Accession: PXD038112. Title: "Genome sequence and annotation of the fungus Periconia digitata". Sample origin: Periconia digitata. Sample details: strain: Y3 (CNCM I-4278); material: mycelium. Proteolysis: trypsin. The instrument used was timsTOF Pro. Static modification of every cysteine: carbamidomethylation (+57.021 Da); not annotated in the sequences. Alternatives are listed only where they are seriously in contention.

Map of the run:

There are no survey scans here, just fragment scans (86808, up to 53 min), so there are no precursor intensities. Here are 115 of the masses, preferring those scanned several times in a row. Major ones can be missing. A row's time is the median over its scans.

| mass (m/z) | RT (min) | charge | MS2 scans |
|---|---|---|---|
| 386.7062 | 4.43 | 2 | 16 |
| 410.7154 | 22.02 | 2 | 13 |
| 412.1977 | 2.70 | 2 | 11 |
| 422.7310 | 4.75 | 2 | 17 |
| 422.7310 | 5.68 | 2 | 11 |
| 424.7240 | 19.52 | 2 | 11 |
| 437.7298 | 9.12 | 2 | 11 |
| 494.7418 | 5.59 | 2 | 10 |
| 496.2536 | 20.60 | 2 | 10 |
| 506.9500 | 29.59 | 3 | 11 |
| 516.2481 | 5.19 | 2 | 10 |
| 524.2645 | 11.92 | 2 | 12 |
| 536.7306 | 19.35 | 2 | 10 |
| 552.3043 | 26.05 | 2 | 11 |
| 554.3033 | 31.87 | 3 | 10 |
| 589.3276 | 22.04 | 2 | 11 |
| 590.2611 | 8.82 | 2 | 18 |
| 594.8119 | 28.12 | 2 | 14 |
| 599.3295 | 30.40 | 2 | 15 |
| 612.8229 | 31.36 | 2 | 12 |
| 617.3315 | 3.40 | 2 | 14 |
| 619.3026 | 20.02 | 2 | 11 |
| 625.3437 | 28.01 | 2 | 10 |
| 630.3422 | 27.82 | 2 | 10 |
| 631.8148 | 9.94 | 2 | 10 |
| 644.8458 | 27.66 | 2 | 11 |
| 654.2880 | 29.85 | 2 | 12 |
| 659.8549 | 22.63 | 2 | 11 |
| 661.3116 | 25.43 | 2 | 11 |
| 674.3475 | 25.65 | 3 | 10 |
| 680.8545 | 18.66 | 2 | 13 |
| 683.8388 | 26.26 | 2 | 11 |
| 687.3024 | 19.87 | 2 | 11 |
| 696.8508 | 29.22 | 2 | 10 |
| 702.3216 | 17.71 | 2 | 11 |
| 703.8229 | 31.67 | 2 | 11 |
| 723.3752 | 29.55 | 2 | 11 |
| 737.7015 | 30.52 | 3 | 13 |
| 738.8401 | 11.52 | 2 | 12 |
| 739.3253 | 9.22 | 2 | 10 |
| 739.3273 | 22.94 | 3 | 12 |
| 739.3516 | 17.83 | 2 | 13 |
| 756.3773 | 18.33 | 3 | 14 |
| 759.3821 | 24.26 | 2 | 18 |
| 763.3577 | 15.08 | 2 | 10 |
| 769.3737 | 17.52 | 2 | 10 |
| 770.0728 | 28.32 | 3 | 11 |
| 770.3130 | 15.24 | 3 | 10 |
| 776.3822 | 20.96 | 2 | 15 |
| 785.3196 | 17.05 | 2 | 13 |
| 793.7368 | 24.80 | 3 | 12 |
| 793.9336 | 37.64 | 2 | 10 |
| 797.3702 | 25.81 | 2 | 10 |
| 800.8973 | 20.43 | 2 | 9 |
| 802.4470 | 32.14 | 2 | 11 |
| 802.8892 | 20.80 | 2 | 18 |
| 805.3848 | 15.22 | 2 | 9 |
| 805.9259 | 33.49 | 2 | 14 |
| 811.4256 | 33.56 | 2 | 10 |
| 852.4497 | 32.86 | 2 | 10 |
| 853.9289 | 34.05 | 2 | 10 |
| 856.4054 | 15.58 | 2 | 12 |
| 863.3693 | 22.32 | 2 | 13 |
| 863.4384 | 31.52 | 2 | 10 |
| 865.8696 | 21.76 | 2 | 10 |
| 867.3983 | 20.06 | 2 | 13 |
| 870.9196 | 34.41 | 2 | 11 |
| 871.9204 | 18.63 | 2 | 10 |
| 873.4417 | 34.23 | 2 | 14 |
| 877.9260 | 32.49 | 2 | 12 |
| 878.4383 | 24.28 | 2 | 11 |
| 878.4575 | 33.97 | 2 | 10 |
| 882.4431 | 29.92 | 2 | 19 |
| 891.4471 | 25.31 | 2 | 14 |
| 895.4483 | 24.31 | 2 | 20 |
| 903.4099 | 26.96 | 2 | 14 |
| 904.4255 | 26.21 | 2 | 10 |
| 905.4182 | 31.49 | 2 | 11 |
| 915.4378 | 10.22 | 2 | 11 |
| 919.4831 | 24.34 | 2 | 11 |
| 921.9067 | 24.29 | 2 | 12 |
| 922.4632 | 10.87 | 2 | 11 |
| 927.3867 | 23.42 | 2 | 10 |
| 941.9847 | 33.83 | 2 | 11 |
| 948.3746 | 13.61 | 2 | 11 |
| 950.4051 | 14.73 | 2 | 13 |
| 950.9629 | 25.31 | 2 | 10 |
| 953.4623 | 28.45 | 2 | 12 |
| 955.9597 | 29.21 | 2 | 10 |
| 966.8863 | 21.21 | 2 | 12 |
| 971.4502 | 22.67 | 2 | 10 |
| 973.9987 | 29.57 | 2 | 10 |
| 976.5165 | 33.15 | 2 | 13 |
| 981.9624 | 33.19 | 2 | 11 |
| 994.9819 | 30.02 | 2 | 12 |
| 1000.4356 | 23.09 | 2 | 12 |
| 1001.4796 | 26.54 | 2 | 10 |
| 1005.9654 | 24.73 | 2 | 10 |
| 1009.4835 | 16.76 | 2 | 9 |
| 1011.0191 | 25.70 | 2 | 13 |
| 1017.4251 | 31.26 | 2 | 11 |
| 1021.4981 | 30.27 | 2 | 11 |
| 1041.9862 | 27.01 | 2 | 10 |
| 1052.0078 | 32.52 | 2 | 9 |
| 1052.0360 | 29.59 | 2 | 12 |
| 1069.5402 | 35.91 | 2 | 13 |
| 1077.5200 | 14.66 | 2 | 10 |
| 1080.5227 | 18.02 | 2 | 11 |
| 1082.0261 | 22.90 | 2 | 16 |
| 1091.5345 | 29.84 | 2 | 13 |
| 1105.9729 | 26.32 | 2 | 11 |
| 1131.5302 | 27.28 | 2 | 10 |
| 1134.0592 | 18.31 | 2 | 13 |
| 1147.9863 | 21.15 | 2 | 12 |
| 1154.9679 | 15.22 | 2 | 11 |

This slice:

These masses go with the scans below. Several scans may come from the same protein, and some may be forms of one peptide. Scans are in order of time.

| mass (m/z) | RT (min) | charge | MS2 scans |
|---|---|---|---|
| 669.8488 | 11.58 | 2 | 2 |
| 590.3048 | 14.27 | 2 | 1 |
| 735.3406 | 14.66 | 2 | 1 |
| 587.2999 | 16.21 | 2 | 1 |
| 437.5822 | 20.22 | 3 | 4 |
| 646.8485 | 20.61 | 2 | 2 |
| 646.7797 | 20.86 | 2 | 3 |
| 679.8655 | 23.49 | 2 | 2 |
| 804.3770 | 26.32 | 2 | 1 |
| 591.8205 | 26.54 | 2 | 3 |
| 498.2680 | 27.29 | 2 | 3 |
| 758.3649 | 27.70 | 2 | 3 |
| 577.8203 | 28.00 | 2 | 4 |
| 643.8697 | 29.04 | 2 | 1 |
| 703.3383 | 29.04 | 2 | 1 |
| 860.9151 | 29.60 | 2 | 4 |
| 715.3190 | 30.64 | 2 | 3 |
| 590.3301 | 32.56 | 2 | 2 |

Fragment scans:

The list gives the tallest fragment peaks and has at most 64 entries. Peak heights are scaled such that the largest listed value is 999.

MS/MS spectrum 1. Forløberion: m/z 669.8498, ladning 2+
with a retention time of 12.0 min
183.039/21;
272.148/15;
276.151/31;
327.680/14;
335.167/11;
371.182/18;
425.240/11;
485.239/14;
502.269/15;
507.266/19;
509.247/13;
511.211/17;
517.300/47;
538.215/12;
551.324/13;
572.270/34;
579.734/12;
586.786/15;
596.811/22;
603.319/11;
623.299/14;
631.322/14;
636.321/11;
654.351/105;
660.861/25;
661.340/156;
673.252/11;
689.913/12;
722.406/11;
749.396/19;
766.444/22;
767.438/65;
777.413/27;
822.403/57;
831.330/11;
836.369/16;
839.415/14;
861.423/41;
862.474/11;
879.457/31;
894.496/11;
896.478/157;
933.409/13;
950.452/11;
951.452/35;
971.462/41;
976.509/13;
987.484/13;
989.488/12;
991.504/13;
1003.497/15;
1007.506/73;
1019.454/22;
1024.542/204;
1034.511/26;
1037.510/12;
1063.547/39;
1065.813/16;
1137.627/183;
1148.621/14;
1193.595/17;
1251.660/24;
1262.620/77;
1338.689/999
Sequence: SNIQEIHQIEK
Match probability: 99%
Runners-up: none in contention
From: Dicer-like protein 2 (PDIGIT_LOCUS14890, A0A9W4XV03)
Annotation: 276.15 (y2+); 327.68 (y5++); 517.30 (y4+); 572.27 (b5+); 596.81 (b10++); 654.35 (y5+); 660.86 (parent-H2O++); 661.34 (parent-NH3++); 767.44 (y6+); 822.40 (b7+); 879.46 (y7-NH3+); 896.48 (y7+); 950.45 (b8+); 1007.51 (y8-NH3+); 1024.54 (y8+); 1063.55 (b9+); 1137.63 (y9+); 1251.66 (y10+); 1338.69 (parent+)

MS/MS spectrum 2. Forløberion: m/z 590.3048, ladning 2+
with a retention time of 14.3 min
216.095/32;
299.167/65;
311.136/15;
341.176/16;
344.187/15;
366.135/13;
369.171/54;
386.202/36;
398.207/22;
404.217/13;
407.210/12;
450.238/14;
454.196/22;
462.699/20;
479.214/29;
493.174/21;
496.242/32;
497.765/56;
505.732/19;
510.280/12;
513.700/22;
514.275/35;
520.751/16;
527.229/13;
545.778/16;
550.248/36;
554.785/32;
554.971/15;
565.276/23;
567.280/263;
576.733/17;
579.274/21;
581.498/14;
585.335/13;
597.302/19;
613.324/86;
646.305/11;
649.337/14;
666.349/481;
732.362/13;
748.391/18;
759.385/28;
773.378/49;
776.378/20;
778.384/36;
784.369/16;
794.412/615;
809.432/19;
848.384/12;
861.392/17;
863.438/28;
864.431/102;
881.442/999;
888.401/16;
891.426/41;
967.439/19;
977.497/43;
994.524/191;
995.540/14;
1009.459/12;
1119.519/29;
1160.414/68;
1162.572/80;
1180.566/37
Sequence: ANISQVYTQR
Match probability: 99%
Runners-up: none in contention
From: Proteasome alpha-type subunits domain-containing protein (PDIGIT_LOCUS7254, A0A9W4UE19)
Annotation: 216.10 (internal-SQ); 299.17 (b3+); 369.17 (b4-NH3+); 386.20 (b4+); 404.22 (y3+); 496.24 (b5-H2O+); 497.77 (y8++); 545.78 (y9-H2O++); 550.25 (y4-NH3+); 554.79 (y9++); 567.28 (y4+); 613.32 (b6+); 666.35 (y5+); 748.39 (a7+); 776.38 (b7+); 794.41 (y6+); 863.44 (y7-H2O+); 881.44 (y7+); 977.50 (y8-NH3+); 994.52 (y8+)

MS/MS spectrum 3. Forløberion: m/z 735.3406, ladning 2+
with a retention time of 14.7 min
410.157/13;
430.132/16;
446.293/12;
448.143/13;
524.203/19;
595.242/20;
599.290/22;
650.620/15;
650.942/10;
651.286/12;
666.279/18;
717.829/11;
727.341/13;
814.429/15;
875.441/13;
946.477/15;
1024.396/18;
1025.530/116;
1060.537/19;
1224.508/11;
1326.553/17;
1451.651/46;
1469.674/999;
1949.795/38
Sequence: [+42.0106]-TEHNAAQDDLSVK
Match probability: 90%
Runners-up: none in contention
From: 3-oxoacyl-reductase (PDIGIT_LOCUS10480, A0A9W4XMU2)
Annotation: 410.16 (b3+); 446.29 (y4+); 524.20 (b4+); 595.24 (b5+); 599.29 (y11++); 666.28 (b6+); 875.44 (y8+); 946.48 (y9+); 1024.40 (b9+); 1060.54 (y10+); 1224.51 (b11+); 1469.67 (parent+)

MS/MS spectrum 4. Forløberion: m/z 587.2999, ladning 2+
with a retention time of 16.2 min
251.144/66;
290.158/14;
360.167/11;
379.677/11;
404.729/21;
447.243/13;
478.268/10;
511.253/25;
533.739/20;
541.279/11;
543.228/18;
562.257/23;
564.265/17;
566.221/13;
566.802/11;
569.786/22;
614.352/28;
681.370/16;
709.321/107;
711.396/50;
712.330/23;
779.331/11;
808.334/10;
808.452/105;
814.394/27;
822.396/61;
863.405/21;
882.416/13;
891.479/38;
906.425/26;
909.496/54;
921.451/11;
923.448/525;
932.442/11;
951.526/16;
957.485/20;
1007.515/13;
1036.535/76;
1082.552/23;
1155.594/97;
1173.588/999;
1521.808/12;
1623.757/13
Sequence: HITIFSDQGR
Match probability: 98%
Runners-up: none in contention
From: Proteasome alpha-type subunits domain-containing protein (PDIGIT_LOCUS7254, A0A9W4UE19)
Annotation: 251.14 (b2+); 562.26 (y5+); 681.37 (b6-H2O+); 709.32 (y6+); 814.39 (b7+); 822.40 (y7+); 906.43 (y8-NH3+); 923.45 (y8+); 1036.54 (y9+); 1173.59 (parent+)

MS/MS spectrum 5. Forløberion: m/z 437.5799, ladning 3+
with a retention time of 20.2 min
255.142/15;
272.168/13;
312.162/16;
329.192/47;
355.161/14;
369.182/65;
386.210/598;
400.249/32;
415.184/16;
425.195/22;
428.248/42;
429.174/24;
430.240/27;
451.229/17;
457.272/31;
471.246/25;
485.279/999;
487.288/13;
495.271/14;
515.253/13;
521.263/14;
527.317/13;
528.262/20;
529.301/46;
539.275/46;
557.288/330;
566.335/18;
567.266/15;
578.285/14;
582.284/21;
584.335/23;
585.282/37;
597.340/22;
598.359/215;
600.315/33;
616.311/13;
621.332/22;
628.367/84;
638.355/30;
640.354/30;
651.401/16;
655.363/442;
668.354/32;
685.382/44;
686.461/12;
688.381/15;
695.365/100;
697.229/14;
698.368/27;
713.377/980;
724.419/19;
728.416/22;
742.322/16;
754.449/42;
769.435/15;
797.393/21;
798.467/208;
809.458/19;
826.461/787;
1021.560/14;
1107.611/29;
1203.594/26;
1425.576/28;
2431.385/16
Sequence: KGELEVGIVGGPR
Match probability: 99%
Runners-up: none in contention
From: Proteasome alpha-type subunits domain-containing protein (PDIGIT_LOCUS7254, A0A9W4UE19)
Annotation: 255.14 (y2-NH3+); 272.17 (y2+); 312.16 (y3-NH3+); 329.19 (y3+); 369.18 (y4-NH3+); 386.21 (y4+); 400.25 (a4+); 428.25 (b4+); 485.28 (y5+); 539.28 (b5-H2O+); 557.29 (b5+); 598.36 (y6+); 638.36 (b6-H2O+); 685.38 (a7+); 695.37 (b7-H2O+); 713.38 (b7+); 754.45 (y8+); 798.47 (a8+); 826.46 (b8+); 1021.56 (b11-H2O+); 1107.61 (y11-H2O+)

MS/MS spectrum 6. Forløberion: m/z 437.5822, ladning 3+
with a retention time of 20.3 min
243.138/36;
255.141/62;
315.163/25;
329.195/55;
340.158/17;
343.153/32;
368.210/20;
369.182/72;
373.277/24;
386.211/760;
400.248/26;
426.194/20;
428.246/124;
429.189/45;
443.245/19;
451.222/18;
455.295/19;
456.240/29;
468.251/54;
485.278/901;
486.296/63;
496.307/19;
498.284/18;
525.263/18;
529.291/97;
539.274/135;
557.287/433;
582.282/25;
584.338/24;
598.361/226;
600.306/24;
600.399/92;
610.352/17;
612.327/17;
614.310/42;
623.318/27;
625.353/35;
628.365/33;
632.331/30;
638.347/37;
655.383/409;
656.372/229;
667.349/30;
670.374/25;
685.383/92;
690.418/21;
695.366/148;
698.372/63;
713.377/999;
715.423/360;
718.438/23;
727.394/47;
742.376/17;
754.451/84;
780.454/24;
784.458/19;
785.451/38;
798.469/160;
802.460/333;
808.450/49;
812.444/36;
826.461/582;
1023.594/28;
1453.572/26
The same precursor as scan 5 and at about the same time. Recurring here: that scan's b4+, b5+, b7+, b8+, y4+, y5+, y6+ and y8+.
Sequence: KGELEVGIVGGPR
Match probability: 99%
Runners-up: none in contention
From: Proteasome alpha-type subunits domain-containing protein (PDIGIT_LOCUS7254, A0A9W4UE19)
Annotation: 255.14 (y2-NH3+); 315.16 (b3+); 369.18 (y4-NH3+); 386.21 (y4+); 428.25 (b4+); 468.25 (y5-NH3+); 485.28 (y5+); 529.29 (a5+); 539.27 (b5-H2O+); 557.29 (b5+); 598.36 (y6+); 638.35 (b6-H2O+); 655.38 (y7+); 685.38 (a7+); 695.37 (b7-H2O+); 713.38 (b7+); 754.45 (y8+); 798.47 (a8+); 808.45 (b8-H2O+); 826.46 (b8+)

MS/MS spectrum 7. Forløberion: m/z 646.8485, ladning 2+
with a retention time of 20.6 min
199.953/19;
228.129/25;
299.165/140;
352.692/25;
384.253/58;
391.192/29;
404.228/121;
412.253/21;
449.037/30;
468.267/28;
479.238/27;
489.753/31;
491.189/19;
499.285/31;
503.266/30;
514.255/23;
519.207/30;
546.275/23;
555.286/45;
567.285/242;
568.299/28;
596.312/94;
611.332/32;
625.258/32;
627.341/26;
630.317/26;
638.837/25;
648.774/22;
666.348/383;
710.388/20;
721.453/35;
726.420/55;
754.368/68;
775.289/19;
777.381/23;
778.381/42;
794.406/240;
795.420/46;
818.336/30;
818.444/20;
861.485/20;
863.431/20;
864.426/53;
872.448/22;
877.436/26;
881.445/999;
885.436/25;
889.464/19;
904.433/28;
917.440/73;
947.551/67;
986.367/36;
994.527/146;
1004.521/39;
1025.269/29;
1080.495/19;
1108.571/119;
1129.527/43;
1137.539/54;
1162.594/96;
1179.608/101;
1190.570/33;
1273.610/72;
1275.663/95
Compared with scan 2, the neutral mass is about 113.09 Da heavier. Shared peaks include scan 2's y3+, y4+, y5+, y6+, y7+ and y8+. Shifted by that mass: scan 2's b3+ to 412.25 (b4+ here), b4+ to 499.29 (b5+ here), b6+ to 726.42 (b7+ here), b7+ to 889.46 (b8+ here).
Sequence: IANISQVYTQR
Match probability: 99%
Runners-up: none in contention
From: Proteasome alpha-type subunits domain-containing protein (PDIGIT_LOCUS7254, A0A9W4UE19)
Annotation: 404.23 (y3+); 412.25 (b4+); 499.29 (b5+); 546.28 (y9-NH3++); 567.29 (y4+); 627.34 (b6+); 666.35 (y5+); 726.42 (b7+); 777.38 (y6-NH3+); 794.41 (y6+); 863.43 (y7-H2O+); 864.43 (y7-NH3+); 872.45 (b8-NH3+); 881.45 (y7+); 889.46 (b8+); 994.53 (y8+); 1108.57 (y9+); 1162.59 (y10-NH3+); 1179.61 (y10+)

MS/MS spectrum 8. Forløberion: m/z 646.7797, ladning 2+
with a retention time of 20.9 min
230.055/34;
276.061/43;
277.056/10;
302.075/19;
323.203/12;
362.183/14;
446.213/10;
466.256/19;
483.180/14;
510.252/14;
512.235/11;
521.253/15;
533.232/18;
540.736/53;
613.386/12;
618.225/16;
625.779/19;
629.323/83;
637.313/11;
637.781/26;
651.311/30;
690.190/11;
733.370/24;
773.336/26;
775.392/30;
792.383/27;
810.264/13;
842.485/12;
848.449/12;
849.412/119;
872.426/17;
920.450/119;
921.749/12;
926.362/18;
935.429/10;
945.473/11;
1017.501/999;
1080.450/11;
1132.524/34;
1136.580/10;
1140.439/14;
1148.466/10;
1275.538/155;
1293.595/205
Sequence: CDPAGYYVGYK
Match probability: 99%
Runners-up: none in contention
From: Proteasome alpha-type subunits domain-containing protein (PDIGIT_LOCUS7254, A0A9W4UE19)
Annotation: 276.06 (b2+); 466.26 (y4+); 629.32 (y5+); 637.78 (parent-H2O++); 651.31 (internal-PAGYYV); 792.38 (y6+); 849.41 (y7+); 920.45 (y8+); 926.36 (b8+); 1017.50 (y9+); 1132.52 (y10+)

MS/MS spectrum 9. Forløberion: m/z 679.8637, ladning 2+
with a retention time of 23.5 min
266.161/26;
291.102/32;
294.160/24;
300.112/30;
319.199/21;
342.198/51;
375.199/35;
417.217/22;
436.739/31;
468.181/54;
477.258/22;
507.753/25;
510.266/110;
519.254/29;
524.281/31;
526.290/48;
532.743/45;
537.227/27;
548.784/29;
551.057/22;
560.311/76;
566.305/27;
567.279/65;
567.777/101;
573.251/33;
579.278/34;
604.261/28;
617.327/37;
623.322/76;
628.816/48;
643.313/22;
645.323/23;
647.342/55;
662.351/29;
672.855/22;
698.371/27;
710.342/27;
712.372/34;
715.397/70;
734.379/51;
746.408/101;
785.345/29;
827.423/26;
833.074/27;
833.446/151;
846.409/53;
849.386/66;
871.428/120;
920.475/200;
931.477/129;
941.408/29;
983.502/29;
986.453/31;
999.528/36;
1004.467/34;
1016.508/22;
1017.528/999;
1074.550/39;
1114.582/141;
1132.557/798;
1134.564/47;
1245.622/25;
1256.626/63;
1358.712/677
Sequence: LIDPSSVSYIHK
Match probability: 99%
Runners-up: none in contention
From: Proteasome alpha-type subunits domain-containing protein (PDIGIT_LOCUS7254, A0A9W4UE19)
Annotation: 266.16 (y2-H2O+); 342.20 (b3+); 526.29 (b5+); 560.31 (y4+); 623.32 (y11++); 647.34 (y5+); 712.37 (b7+); 746.41 (y6+); 833.45 (y7+); 920.48 (y8+); 999.53 (y9-H2O+); 1017.53 (y9+); 1132.56 (y10+); 1245.62 (y11+); 1358.71 (parent+)

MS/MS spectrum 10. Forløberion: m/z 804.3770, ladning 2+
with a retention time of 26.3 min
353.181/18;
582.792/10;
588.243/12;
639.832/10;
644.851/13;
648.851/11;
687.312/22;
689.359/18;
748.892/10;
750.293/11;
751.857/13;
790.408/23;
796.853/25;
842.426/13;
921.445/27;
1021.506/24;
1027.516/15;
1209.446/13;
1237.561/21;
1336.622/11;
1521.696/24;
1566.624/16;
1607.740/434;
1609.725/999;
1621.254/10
Sequence: SPSVGCVMTGSIADAR
Match probability: 90%
Runners-up: none in contention
From: Proteasome alpha-type subunits domain-containing protein (PDIGIT_LOCUS7254, A0A9W4UE19)
Annotation: 353.18 (b4-H2O+); 588.24 (b6+); 687.31 (b7+); 689.36 (y7+); 751.86 (y15-H2O++); 790.41 (y8+); 921.45 (y9+); 1237.56 (y12+); 1336.62 (y13+); 1607.74 (parent+)

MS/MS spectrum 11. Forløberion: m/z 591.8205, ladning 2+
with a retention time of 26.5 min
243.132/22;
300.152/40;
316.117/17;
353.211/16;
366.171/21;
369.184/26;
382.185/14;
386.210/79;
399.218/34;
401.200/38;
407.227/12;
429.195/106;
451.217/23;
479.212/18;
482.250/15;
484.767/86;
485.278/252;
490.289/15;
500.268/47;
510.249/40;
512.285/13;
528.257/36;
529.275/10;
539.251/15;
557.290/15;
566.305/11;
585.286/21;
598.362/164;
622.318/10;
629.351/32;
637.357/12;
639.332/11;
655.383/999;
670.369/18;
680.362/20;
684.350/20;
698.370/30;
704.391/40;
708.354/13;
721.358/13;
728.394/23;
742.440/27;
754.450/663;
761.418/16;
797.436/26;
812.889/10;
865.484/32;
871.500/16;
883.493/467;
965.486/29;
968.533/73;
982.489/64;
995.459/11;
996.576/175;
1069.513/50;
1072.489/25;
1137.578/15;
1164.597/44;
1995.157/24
Against scan 5, the neutral mass is about 128.09 Da lighter. Shared peaks include that scan's y4+, y5+, y6+ and y8+. Moved by the same mass: scan 5's b4+ to 300.15 (b3+ here), b5+ to 429.20 (b4+ here), b7+ to 585.29 (b6+ here), b8+ to 698.37 (b7+ here).
Sequence: GELEVGIVGGPR
Match probability: 99%
Runners-up: none in contention
From: Proteasome alpha-type subunits domain-containing protein (PDIGIT_LOCUS7254, A0A9W4UE19)
Annotation: 243.13 (internal-EL); 300.15 (b3+); 369.18 (y4-NH3+); 386.21 (y4+); 399.22 (internal-LEVG); 401.20 (a4+); 429.20 (b4+); 485.28 (y5+); 500.27 (a5+); 510.25 (b5-H2O+); 528.26 (b5+); 557.29 (a6+); 585.29 (b6+); 598.36 (y6+); 655.38 (y7+); 670.37 (a7+); 680.36 (b7-H2O+); 698.37 (b7+); 754.45 (y8+); 797.44 (b8+); 865.48 (y9-H2O+); 883.49 (y9+); 996.58 (y10+)
Another precursor seems to contribute: LSDYLPSPYK [z=2] - 407.23 (y3+); 479.21 (b4+); 704.39 (y6+); 1069.51 (y9+)

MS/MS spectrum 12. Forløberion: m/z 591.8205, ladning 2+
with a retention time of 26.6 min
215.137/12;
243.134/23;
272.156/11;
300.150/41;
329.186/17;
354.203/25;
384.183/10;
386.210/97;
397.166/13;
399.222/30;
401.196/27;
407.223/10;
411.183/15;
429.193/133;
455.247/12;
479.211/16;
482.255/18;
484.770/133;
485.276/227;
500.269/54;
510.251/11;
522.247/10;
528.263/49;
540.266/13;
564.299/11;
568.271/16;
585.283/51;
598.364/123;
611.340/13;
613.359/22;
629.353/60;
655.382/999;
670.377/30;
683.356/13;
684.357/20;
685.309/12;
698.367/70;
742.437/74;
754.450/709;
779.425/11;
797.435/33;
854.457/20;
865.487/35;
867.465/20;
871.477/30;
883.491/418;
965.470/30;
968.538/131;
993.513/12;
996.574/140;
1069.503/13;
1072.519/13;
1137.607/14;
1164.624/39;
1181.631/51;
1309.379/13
The same precursor as scan 11 and at about the same time. The peaks in common include scan 11's b8+, y4+, y5+, y6+, y7+, y8+, y9+ and y10+.
Sequence: GELEVGIVGGPR
Match probability: 99%
Runners-up: none in contention
From: Proteasome alpha-type subunits domain-containing protein (PDIGIT_LOCUS7254, A0A9W4UE19)
Annotation: 215.14 (internal-EL-CO); 243.13 (internal-EL); 272.16 (a3+); 300.15 (b3+); 329.19 (y3+); 386.21 (y4+); 399.22 (internal-LEVG); 401.20 (a4+); 411.18 (b4-H2O+); 429.19 (b4+); 485.28 (y5+); 500.27 (a5+); 510.25 (b5-H2O+); 528.26 (b5+); 585.28 (b6+); 598.36 (y6+); 655.38 (y7+); 698.37 (b7+); 754.45 (y8+); 779.43 (b8-H2O+); 797.44 (b8+); 854.46 (b9+); 865.49 (y9-H2O+); 883.49 (y9+); 996.57 (y10+)

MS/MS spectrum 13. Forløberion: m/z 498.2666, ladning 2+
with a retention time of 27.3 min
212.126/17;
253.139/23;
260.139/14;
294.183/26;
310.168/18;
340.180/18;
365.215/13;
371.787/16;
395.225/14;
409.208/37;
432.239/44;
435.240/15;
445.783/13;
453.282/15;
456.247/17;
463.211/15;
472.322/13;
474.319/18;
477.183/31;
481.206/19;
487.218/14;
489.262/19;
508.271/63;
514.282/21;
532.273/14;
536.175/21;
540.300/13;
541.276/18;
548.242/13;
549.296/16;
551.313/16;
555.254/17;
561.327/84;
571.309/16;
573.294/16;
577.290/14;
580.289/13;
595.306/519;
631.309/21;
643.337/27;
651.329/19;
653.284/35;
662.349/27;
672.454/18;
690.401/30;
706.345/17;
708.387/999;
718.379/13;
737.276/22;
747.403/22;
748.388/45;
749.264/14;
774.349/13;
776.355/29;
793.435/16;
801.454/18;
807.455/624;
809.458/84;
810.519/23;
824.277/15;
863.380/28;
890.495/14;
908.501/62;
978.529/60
Sequence: STVLSVDFK
Match probability: 99%
Runners-up: none in contention
From: Proteasome alpha-type subunits domain-containing protein (PDIGIT_LOCUS7254, A0A9W4UE19)
Annotation: 294.18 (y2+); 395.23 (y7-H2O++); 409.21 (y3+); 489.26 (parent-H2O++); 508.27 (y4+); 577.29 (y5-H2O+); 595.31 (y5+); 708.39 (y6+); 807.46 (y7+); 890.50 (y8-H2O+); 908.50 (y8+)

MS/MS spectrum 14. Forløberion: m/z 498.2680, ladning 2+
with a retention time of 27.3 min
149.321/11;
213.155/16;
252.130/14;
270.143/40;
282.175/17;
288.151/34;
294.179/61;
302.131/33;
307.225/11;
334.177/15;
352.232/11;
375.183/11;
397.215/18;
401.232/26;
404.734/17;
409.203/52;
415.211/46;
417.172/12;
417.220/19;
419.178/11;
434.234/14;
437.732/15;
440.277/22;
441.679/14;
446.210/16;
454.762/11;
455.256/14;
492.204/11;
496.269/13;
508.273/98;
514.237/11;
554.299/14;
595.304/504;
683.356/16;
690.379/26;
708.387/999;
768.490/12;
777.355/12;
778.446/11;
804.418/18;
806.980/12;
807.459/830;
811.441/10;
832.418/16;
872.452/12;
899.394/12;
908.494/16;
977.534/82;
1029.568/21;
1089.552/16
The same precursor as scan 13 and at about the same time. Shared peaks include that scan's y2+, y3+, y4+, y5+, y6+, y7+ and y8+.
Sequence: STVLSVDFK
Match probability: 99%
Runners-up: none in contention
From: Proteasome alpha-type subunits domain-containing protein (PDIGIT_LOCUS7254, A0A9W4UE19)
Annotation: 270.14 (b3-H2O+); 288.15 (b3+); 294.18 (y2+); 302.13 (internal-SVD); 401.23 (b4+); 409.20 (y3+); 454.76 (y8++); 508.27 (y4+); 595.30 (y5+); 690.38 (y6-H2O+); 708.39 (y6+); 807.46 (y7+); 908.49 (y8+)

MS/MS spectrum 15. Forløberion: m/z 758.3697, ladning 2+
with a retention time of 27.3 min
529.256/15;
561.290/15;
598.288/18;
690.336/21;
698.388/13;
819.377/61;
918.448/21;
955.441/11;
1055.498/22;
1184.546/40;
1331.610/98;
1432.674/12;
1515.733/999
Sequence: ALFEHVEELSEGR
Match probability: 99%
Runners-up: none in contention
From: Dicer-like protein 2 (PDIGIT_LOCUS14890, A0A9W4XV03)
Annotation: 561.29 (y5+); 598.29 (b5+); 690.34 (y6+); 819.38 (y7+); 918.45 (y8+); 955.44 (b8+); 1055.50 (y9+); 1184.55 (y10+); 1331.61 (y11+); 1515.73 (parent+)

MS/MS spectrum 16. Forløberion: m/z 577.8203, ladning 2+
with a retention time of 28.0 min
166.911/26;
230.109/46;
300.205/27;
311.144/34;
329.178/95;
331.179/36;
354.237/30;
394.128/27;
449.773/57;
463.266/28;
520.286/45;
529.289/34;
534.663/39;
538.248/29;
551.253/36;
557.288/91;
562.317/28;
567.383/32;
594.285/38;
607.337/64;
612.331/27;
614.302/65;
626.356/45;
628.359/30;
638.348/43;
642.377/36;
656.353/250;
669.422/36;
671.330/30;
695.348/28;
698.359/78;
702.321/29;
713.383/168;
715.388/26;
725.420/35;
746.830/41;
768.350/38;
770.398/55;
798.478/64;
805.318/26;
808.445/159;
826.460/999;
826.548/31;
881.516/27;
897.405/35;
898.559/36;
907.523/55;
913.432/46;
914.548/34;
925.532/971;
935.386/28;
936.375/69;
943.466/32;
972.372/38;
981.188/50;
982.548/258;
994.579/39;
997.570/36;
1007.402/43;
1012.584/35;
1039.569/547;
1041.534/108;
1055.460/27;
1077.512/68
Relative to scan 5, this peptide measures about 156.09 Da lighter. Recurring here: scan 5's b5+, b7+ and b8+. Moved by the same mass: scan 5's y5+ to 329.18 (y4+ here).
Sequence: KGELEVGIVGGP
Match probability: 99%
Runners-up: none in contention
From: Proteasome alpha-type subunits domain-containing protein (PDIGIT_LOCUS7254, A0A9W4UE19)
Annotation: 230.11 (y3+); 329.18 (y4+); 463.27 (b9++); 520.29 (b11++); 557.29 (b5+); 628.36 (a6+); 638.35 (b6-H2O+); 656.35 (b6+); 713.38 (b7+); 808.45 (b8-H2O+); 826.46 (b8+); 907.52 (b9-H2O+); 925.53 (b9+); 982.55 (b10+); 1039.57 (b11+)

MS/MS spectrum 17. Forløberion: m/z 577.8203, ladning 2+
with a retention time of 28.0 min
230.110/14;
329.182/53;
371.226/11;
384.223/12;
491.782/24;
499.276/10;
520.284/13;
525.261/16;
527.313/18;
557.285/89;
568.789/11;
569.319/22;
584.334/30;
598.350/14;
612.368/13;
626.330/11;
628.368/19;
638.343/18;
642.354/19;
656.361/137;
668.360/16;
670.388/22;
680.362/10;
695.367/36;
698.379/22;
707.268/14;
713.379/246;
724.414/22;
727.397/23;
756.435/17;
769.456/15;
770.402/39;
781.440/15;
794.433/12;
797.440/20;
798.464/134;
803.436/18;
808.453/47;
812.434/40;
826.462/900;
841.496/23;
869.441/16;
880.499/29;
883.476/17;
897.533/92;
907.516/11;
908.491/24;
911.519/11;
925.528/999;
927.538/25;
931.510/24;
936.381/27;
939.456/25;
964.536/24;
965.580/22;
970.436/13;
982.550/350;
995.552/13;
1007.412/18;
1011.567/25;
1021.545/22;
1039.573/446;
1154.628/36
Same precursor as scan 16 and at about the same time. Shared peaks include scan 16's b7+, b8+, b9+, b10+, b11+, b11++, y3+ and y4+.
Sequence: KGELEVGIVGGP
Match probability: 99%
Runners-up: none in contention
From: Proteasome alpha-type subunits domain-containing protein (PDIGIT_LOCUS7254, A0A9W4UE19)
Annotation: 230.11 (y3+); 329.18 (y4+); 491.78 (b10++); 499.28 (y6+); 520.28 (b11++); 557.29 (b5+); 569.32 (parent-NH3++); 598.35 (y7+); 638.34 (b6-H2O+); 656.36 (b6+); 695.37 (b7-H2O+); 713.38 (b7+); 727.40 (y8+); 798.46 (a8+); 808.45 (b8-H2O+); 826.46 (b8+); 897.53 (a9+); 907.52 (b9-H2O+); 908.49 (b9-NH3+); 925.53 (b9+); 964.54 (b10-H2O+); 982.55 (b10+); 1021.55 (b11-H2O+); 1039.57 (b11+); 1154.63 (parent+)

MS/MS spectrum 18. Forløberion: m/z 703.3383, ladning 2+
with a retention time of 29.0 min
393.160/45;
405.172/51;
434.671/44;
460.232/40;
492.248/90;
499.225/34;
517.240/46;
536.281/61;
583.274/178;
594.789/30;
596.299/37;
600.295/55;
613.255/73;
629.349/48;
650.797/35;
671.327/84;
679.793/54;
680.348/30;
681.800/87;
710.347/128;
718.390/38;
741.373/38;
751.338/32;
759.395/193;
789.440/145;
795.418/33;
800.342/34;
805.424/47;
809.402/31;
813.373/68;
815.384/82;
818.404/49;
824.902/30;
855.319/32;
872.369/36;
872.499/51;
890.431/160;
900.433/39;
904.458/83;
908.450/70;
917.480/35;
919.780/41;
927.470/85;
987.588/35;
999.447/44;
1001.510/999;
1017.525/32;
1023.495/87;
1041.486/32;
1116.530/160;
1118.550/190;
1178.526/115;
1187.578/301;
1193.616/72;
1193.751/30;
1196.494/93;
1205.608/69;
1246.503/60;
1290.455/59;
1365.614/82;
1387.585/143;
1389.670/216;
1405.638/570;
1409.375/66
Sequence: AFADPDAESLIEK
Match probability: 99%
Runners-up: none in contention
From: Dedicator of cytokinesis protein 1 (PDIGIT_LOCUS1520, A0A9W4U3K9)
Annotation: 405.17 (b4+); 492.25 (y9-H2O++); 718.39 (y6+); 789.44 (y7+); 904.46 (y8+); 999.45 (b10-H2O+); 1001.51 (y9+); 1116.53 (y10+); 1187.58 (y11+)

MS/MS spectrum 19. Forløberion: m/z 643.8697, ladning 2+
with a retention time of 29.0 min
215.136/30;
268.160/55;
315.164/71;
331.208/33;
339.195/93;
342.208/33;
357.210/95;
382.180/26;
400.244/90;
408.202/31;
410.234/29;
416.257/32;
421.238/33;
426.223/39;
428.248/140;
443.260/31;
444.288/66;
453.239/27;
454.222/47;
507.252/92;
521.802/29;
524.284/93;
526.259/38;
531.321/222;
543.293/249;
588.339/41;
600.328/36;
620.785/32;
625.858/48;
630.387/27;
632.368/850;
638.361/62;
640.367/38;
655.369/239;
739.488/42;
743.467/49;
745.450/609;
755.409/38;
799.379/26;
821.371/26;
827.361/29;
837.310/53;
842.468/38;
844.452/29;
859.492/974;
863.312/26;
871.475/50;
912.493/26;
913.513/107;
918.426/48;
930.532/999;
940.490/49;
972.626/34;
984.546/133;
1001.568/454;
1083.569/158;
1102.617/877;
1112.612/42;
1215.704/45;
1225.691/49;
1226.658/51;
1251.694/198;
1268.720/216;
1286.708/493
Sequence: AITAANITSLGVR
Match probability: 99%
Runners-up: none in contention
From: Proteasome alpha-type subunits domain-containing protein (PDIGIT_LOCUS7254, A0A9W4UE19)
Annotation: 215.14 (internal-IT); 268.16 (b3-H2O+); 331.21 (y3+); 339.20 (b4-H2O+); 357.21 (b4+); 410.23 (b5-H2O+); 428.25 (b5+); 444.29 (y4+); 524.28 (b6-H2O+); 531.32 (y5+); 543.29 (y11-NH3++); 632.37 (y6+); 655.37 (b7+); 745.45 (y7+); 842.47 (y8-NH3+); 859.49 (y8+); 913.51 (y9-NH3+); 930.53 (y9+); 984.55 (y10-NH3+); 1001.57 (y10+); 1102.62 (y11+); 1112.61 (b12+); 1215.70 (y12+)

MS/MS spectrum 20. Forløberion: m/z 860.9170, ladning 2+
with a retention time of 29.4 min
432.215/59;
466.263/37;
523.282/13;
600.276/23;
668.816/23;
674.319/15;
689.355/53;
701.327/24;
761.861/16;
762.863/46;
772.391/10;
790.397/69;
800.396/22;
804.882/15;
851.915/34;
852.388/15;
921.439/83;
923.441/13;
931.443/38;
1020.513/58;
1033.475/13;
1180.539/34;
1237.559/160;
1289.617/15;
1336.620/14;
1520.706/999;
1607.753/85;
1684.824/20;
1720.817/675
Relative to scan 10, this peptide measures about 113.08 Da heavier. Shared peaks include that scan's y7+, y8+, y9+, y12+ and y13+. Shifted by that mass: scan 10's b6+ to 701.33 (b7+ here), b7+ to 800.40 (b8+ here).
Sequence: LSPSVGCVMTGSIADAR
Match probability: 99%
Runners-up: none in contention
From: Proteasome alpha-type subunits domain-containing protein (PDIGIT_LOCUS7254, A0A9W4UE19)
Annotation: 432.22 (y4+); 466.26 (b5-H2O+); 523.28 (b6-H2O+); 600.28 (internal-PSVGCV); 668.82 (y13++); 689.36 (y7+); 701.33 (b7+); 772.39 (y8-H2O+); 790.40 (y8+); 800.40 (b8+); 851.92 (parent-H2O++); 852.39 (parent-NH3++); 921.44 (y9+); 931.44 (b9+); 1020.51 (y10+); 1180.54 (y11+); 1237.56 (y12+); 1289.62 (b13+); 1336.62 (y13+); 1520.71 (y15+); 1607.75 (y16+); 1720.82 (parent+)

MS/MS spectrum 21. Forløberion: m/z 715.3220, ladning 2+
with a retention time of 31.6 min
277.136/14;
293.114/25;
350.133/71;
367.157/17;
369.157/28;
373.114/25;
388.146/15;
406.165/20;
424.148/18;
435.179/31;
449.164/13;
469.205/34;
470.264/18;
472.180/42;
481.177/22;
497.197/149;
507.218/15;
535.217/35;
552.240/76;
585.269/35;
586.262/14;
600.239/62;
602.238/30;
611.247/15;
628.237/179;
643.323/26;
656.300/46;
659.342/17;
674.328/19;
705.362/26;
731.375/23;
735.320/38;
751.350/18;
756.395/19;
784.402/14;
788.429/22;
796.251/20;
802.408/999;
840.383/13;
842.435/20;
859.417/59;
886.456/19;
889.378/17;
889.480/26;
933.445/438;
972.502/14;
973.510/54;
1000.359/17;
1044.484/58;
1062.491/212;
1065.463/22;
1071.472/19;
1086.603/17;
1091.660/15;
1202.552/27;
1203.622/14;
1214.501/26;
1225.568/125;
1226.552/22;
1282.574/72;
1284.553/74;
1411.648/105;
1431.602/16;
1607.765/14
Sequence: FGYEMPCDVLAK
Match probability: 99%
Runners-up: none in contention
From: Proteasome alpha-type subunits domain-containing protein (PDIGIT_LOCUS7254, A0A9W4UE19)
Annotation: 293.11 (internal-YE); 350.13 (internal-GYE); 373.11 (internal-PCD); 424.15 (internal-YEM); 469.21 (a4+); 472.18 (internal-PCDV); 497.20 (b4+); 585.27 (internal-PCDVL); 628.24 (b5+); 656.30 (internal-PCDVLA); 705.36 (y6+); 784.40 (y7-H2O+); 802.41 (y7+); 933.45 (y8+); 1000.36 (b8+); 1044.48 (y9-H2O+); 1062.49 (y9+); 1225.57 (y10+); 1282.57 (y11+)

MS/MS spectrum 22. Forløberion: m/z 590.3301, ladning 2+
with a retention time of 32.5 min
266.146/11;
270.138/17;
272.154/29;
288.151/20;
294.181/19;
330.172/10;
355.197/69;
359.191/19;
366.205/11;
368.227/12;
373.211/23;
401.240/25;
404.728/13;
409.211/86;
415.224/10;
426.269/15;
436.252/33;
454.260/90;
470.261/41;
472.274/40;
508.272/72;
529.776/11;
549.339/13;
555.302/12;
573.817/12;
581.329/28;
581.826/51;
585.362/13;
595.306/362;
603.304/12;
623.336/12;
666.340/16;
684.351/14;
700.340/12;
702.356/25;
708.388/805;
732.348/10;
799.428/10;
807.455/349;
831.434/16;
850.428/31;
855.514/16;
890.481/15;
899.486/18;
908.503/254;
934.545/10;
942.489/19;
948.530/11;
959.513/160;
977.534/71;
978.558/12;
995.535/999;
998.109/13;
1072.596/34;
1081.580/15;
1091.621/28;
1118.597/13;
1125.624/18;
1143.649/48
Against scan 14, the neutral mass is about 184.12 Da heavier. The peaks in common include scan 14's y2+, y3+, y4+, y5+, y6+, y7+ and y8+. Moved by the same mass: scan 14's b3+ to 472.27 (b5+ here), b4+ to 585.36 (b6+ here).
Sequence: ALSTVLSVDFK
Match probability: 99%
Runners-up: none in contention
From: Proteasome alpha-type subunits domain-containing protein (PDIGIT_LOCUS7254, A0A9W4UE19)
Annotation: 294.18 (y2+); 355.20 (b4-H2O+); 373.21 (b4+); 401.24 (internal-LSTV); 409.21 (y3+); 454.26 (b5-H2O+); 472.27 (b5+); 508.27 (y4+); 581.33 (parent-H2O++); 581.83 (parent-NH3++); 585.36 (b6+); 595.31 (y5+); 708.39 (y6+); 807.46 (y7+); 890.48 (y8-H2O+); 908.50 (y8+); 977.53 (y9-H2O+); 995.54 (y9+)

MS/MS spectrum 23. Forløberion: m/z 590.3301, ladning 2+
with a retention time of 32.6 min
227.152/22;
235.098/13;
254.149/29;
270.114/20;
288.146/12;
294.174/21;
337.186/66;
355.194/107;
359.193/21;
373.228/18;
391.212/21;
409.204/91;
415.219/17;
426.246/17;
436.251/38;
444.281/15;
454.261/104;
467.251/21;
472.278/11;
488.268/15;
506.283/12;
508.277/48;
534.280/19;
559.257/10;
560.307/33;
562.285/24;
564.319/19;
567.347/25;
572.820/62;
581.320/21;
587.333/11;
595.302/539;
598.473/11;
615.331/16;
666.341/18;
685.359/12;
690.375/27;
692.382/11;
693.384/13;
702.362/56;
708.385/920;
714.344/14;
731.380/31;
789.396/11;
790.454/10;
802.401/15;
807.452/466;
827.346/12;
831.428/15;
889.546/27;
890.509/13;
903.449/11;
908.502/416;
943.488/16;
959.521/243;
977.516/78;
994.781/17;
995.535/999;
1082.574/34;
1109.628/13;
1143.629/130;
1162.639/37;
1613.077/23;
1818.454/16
The same precursor as scan 22 and at about the same time. Shared peaks include that scan's y2+, y3+, y4+, y5+, y6+, y7+, y8+ and y9+.
Sequence: ALSTVLSVDFK
Match probability: 99%
Runners-up: none in contention
From: Proteasome alpha-type subunits domain-containing protein (PDIGIT_LOCUS7254, A0A9W4UE19)
Annotation: 254.15 (b3-H2O+); 294.17 (y2+); 355.19 (b4-H2O+); 409.20 (y3+); 444.28 (a5+); 454.26 (b5-H2O+); 472.28 (b5+); 508.28 (y4+); 567.35 (b6-H2O+); 581.32 (parent-H2O++); 595.30 (y5+); 690.38 (y6-H2O+); 708.39 (y6+); 807.45 (y7+); 908.50 (y8+); 977.52 (y9-H2O+); 995.54 (y9+)

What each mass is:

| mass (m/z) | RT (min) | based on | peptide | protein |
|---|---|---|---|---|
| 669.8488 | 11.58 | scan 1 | SNIQEIHQIEK | Dicer-like protein 2 (A0A9W4XV03) |
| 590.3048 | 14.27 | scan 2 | ANISQVYTQR | Proteasome alpha-type subunits domain-containing protein (A0A9W4UE19) |
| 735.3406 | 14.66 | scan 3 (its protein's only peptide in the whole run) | [+42.0106]-TEHNAAQDDLSVK | 3-oxoacyl-reductase (A0A9W4XMU2) (rests on one peptide) |
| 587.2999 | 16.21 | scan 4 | HITIFSDQGR | Proteasome alpha-type subunits domain-containing protein (A0A9W4UE19) |
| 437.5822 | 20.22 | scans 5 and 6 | KGELEVGIVGGPR | Proteasome alpha-type subunits domain-containing protein (A0A9W4UE19) |
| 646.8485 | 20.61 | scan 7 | IANISQVYTQR | Proteasome alpha-type subunits domain-containing protein (A0A9W4UE19) |
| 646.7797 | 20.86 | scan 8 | CDPAGYYVGYK | Proteasome alpha-type subunits domain-containing protein (A0A9W4UE19) |
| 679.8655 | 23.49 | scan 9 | LIDPSSVSYIHK | Proteasome alpha-type subunits domain-containing protein (A0A9W4UE19) |
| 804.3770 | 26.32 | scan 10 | SPSVGCVMTGSIADAR | Proteasome alpha-type subunits domain-containing protein (A0A9W4UE19) |
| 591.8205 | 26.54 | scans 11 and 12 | GELEVGIVGGPR | Proteasome alpha-type subunits domain-containing protein (A0A9W4UE19) |
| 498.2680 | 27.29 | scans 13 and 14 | STVLSVDFK | Proteasome alpha-type subunits domain-containing protein (A0A9W4UE19) |
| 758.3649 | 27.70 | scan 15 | ALFEHVEELSEGR | Dicer-like protein 2 (A0A9W4XV03) |
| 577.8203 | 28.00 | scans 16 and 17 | KGELEVGIVGGP | Proteasome alpha-type subunits domain-containing protein (A0A9W4UE19) |
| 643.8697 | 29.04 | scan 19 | AITAANITSLGVR | Proteasome alpha-type subunits domain-containing protein (A0A9W4UE19) |
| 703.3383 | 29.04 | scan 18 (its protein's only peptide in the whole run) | AFADPDAESLIEK | Dedicator of cytokinesis protein 1 (A0A9W4U3K9) (rests on one peptide) |
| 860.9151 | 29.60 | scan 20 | LSPSVGCVMTGSIADAR | Proteasome alpha-type subunits domain-containing protein (A0A9W4UE19) |
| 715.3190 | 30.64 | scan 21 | FGYEMPCDVLAK | Proteasome alpha-type subunits domain-containing protein (A0A9W4UE19) |
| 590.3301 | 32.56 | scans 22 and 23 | ALSTVLSVDFK | Proteasome alpha-type subunits domain-containing protein (A0A9W4UE19) |

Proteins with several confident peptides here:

- Scans 1 and 15: 2 peptides of Dicer-like protein 2 (PDIGIT_LOCUS14890, A0A9W4XV03). These scans cover residues 202-212 and 1055-1067 of its 1282 residues.
- Scans 2, 4, 5, 6, 7, 8, 9, 10, 11, 12, 13, 14, 16, 17, 19, 20, 21, 22 and 23: 14 peptides of Proteasome alpha-type subunits domain-containing protein (PDIGIT_LOCUS7254, A0A9W4UE19). These scans cover residues 104-113, 123-135, 152-180, 197-208, 210-220, 246-256 and 295-318 of its 348 residues.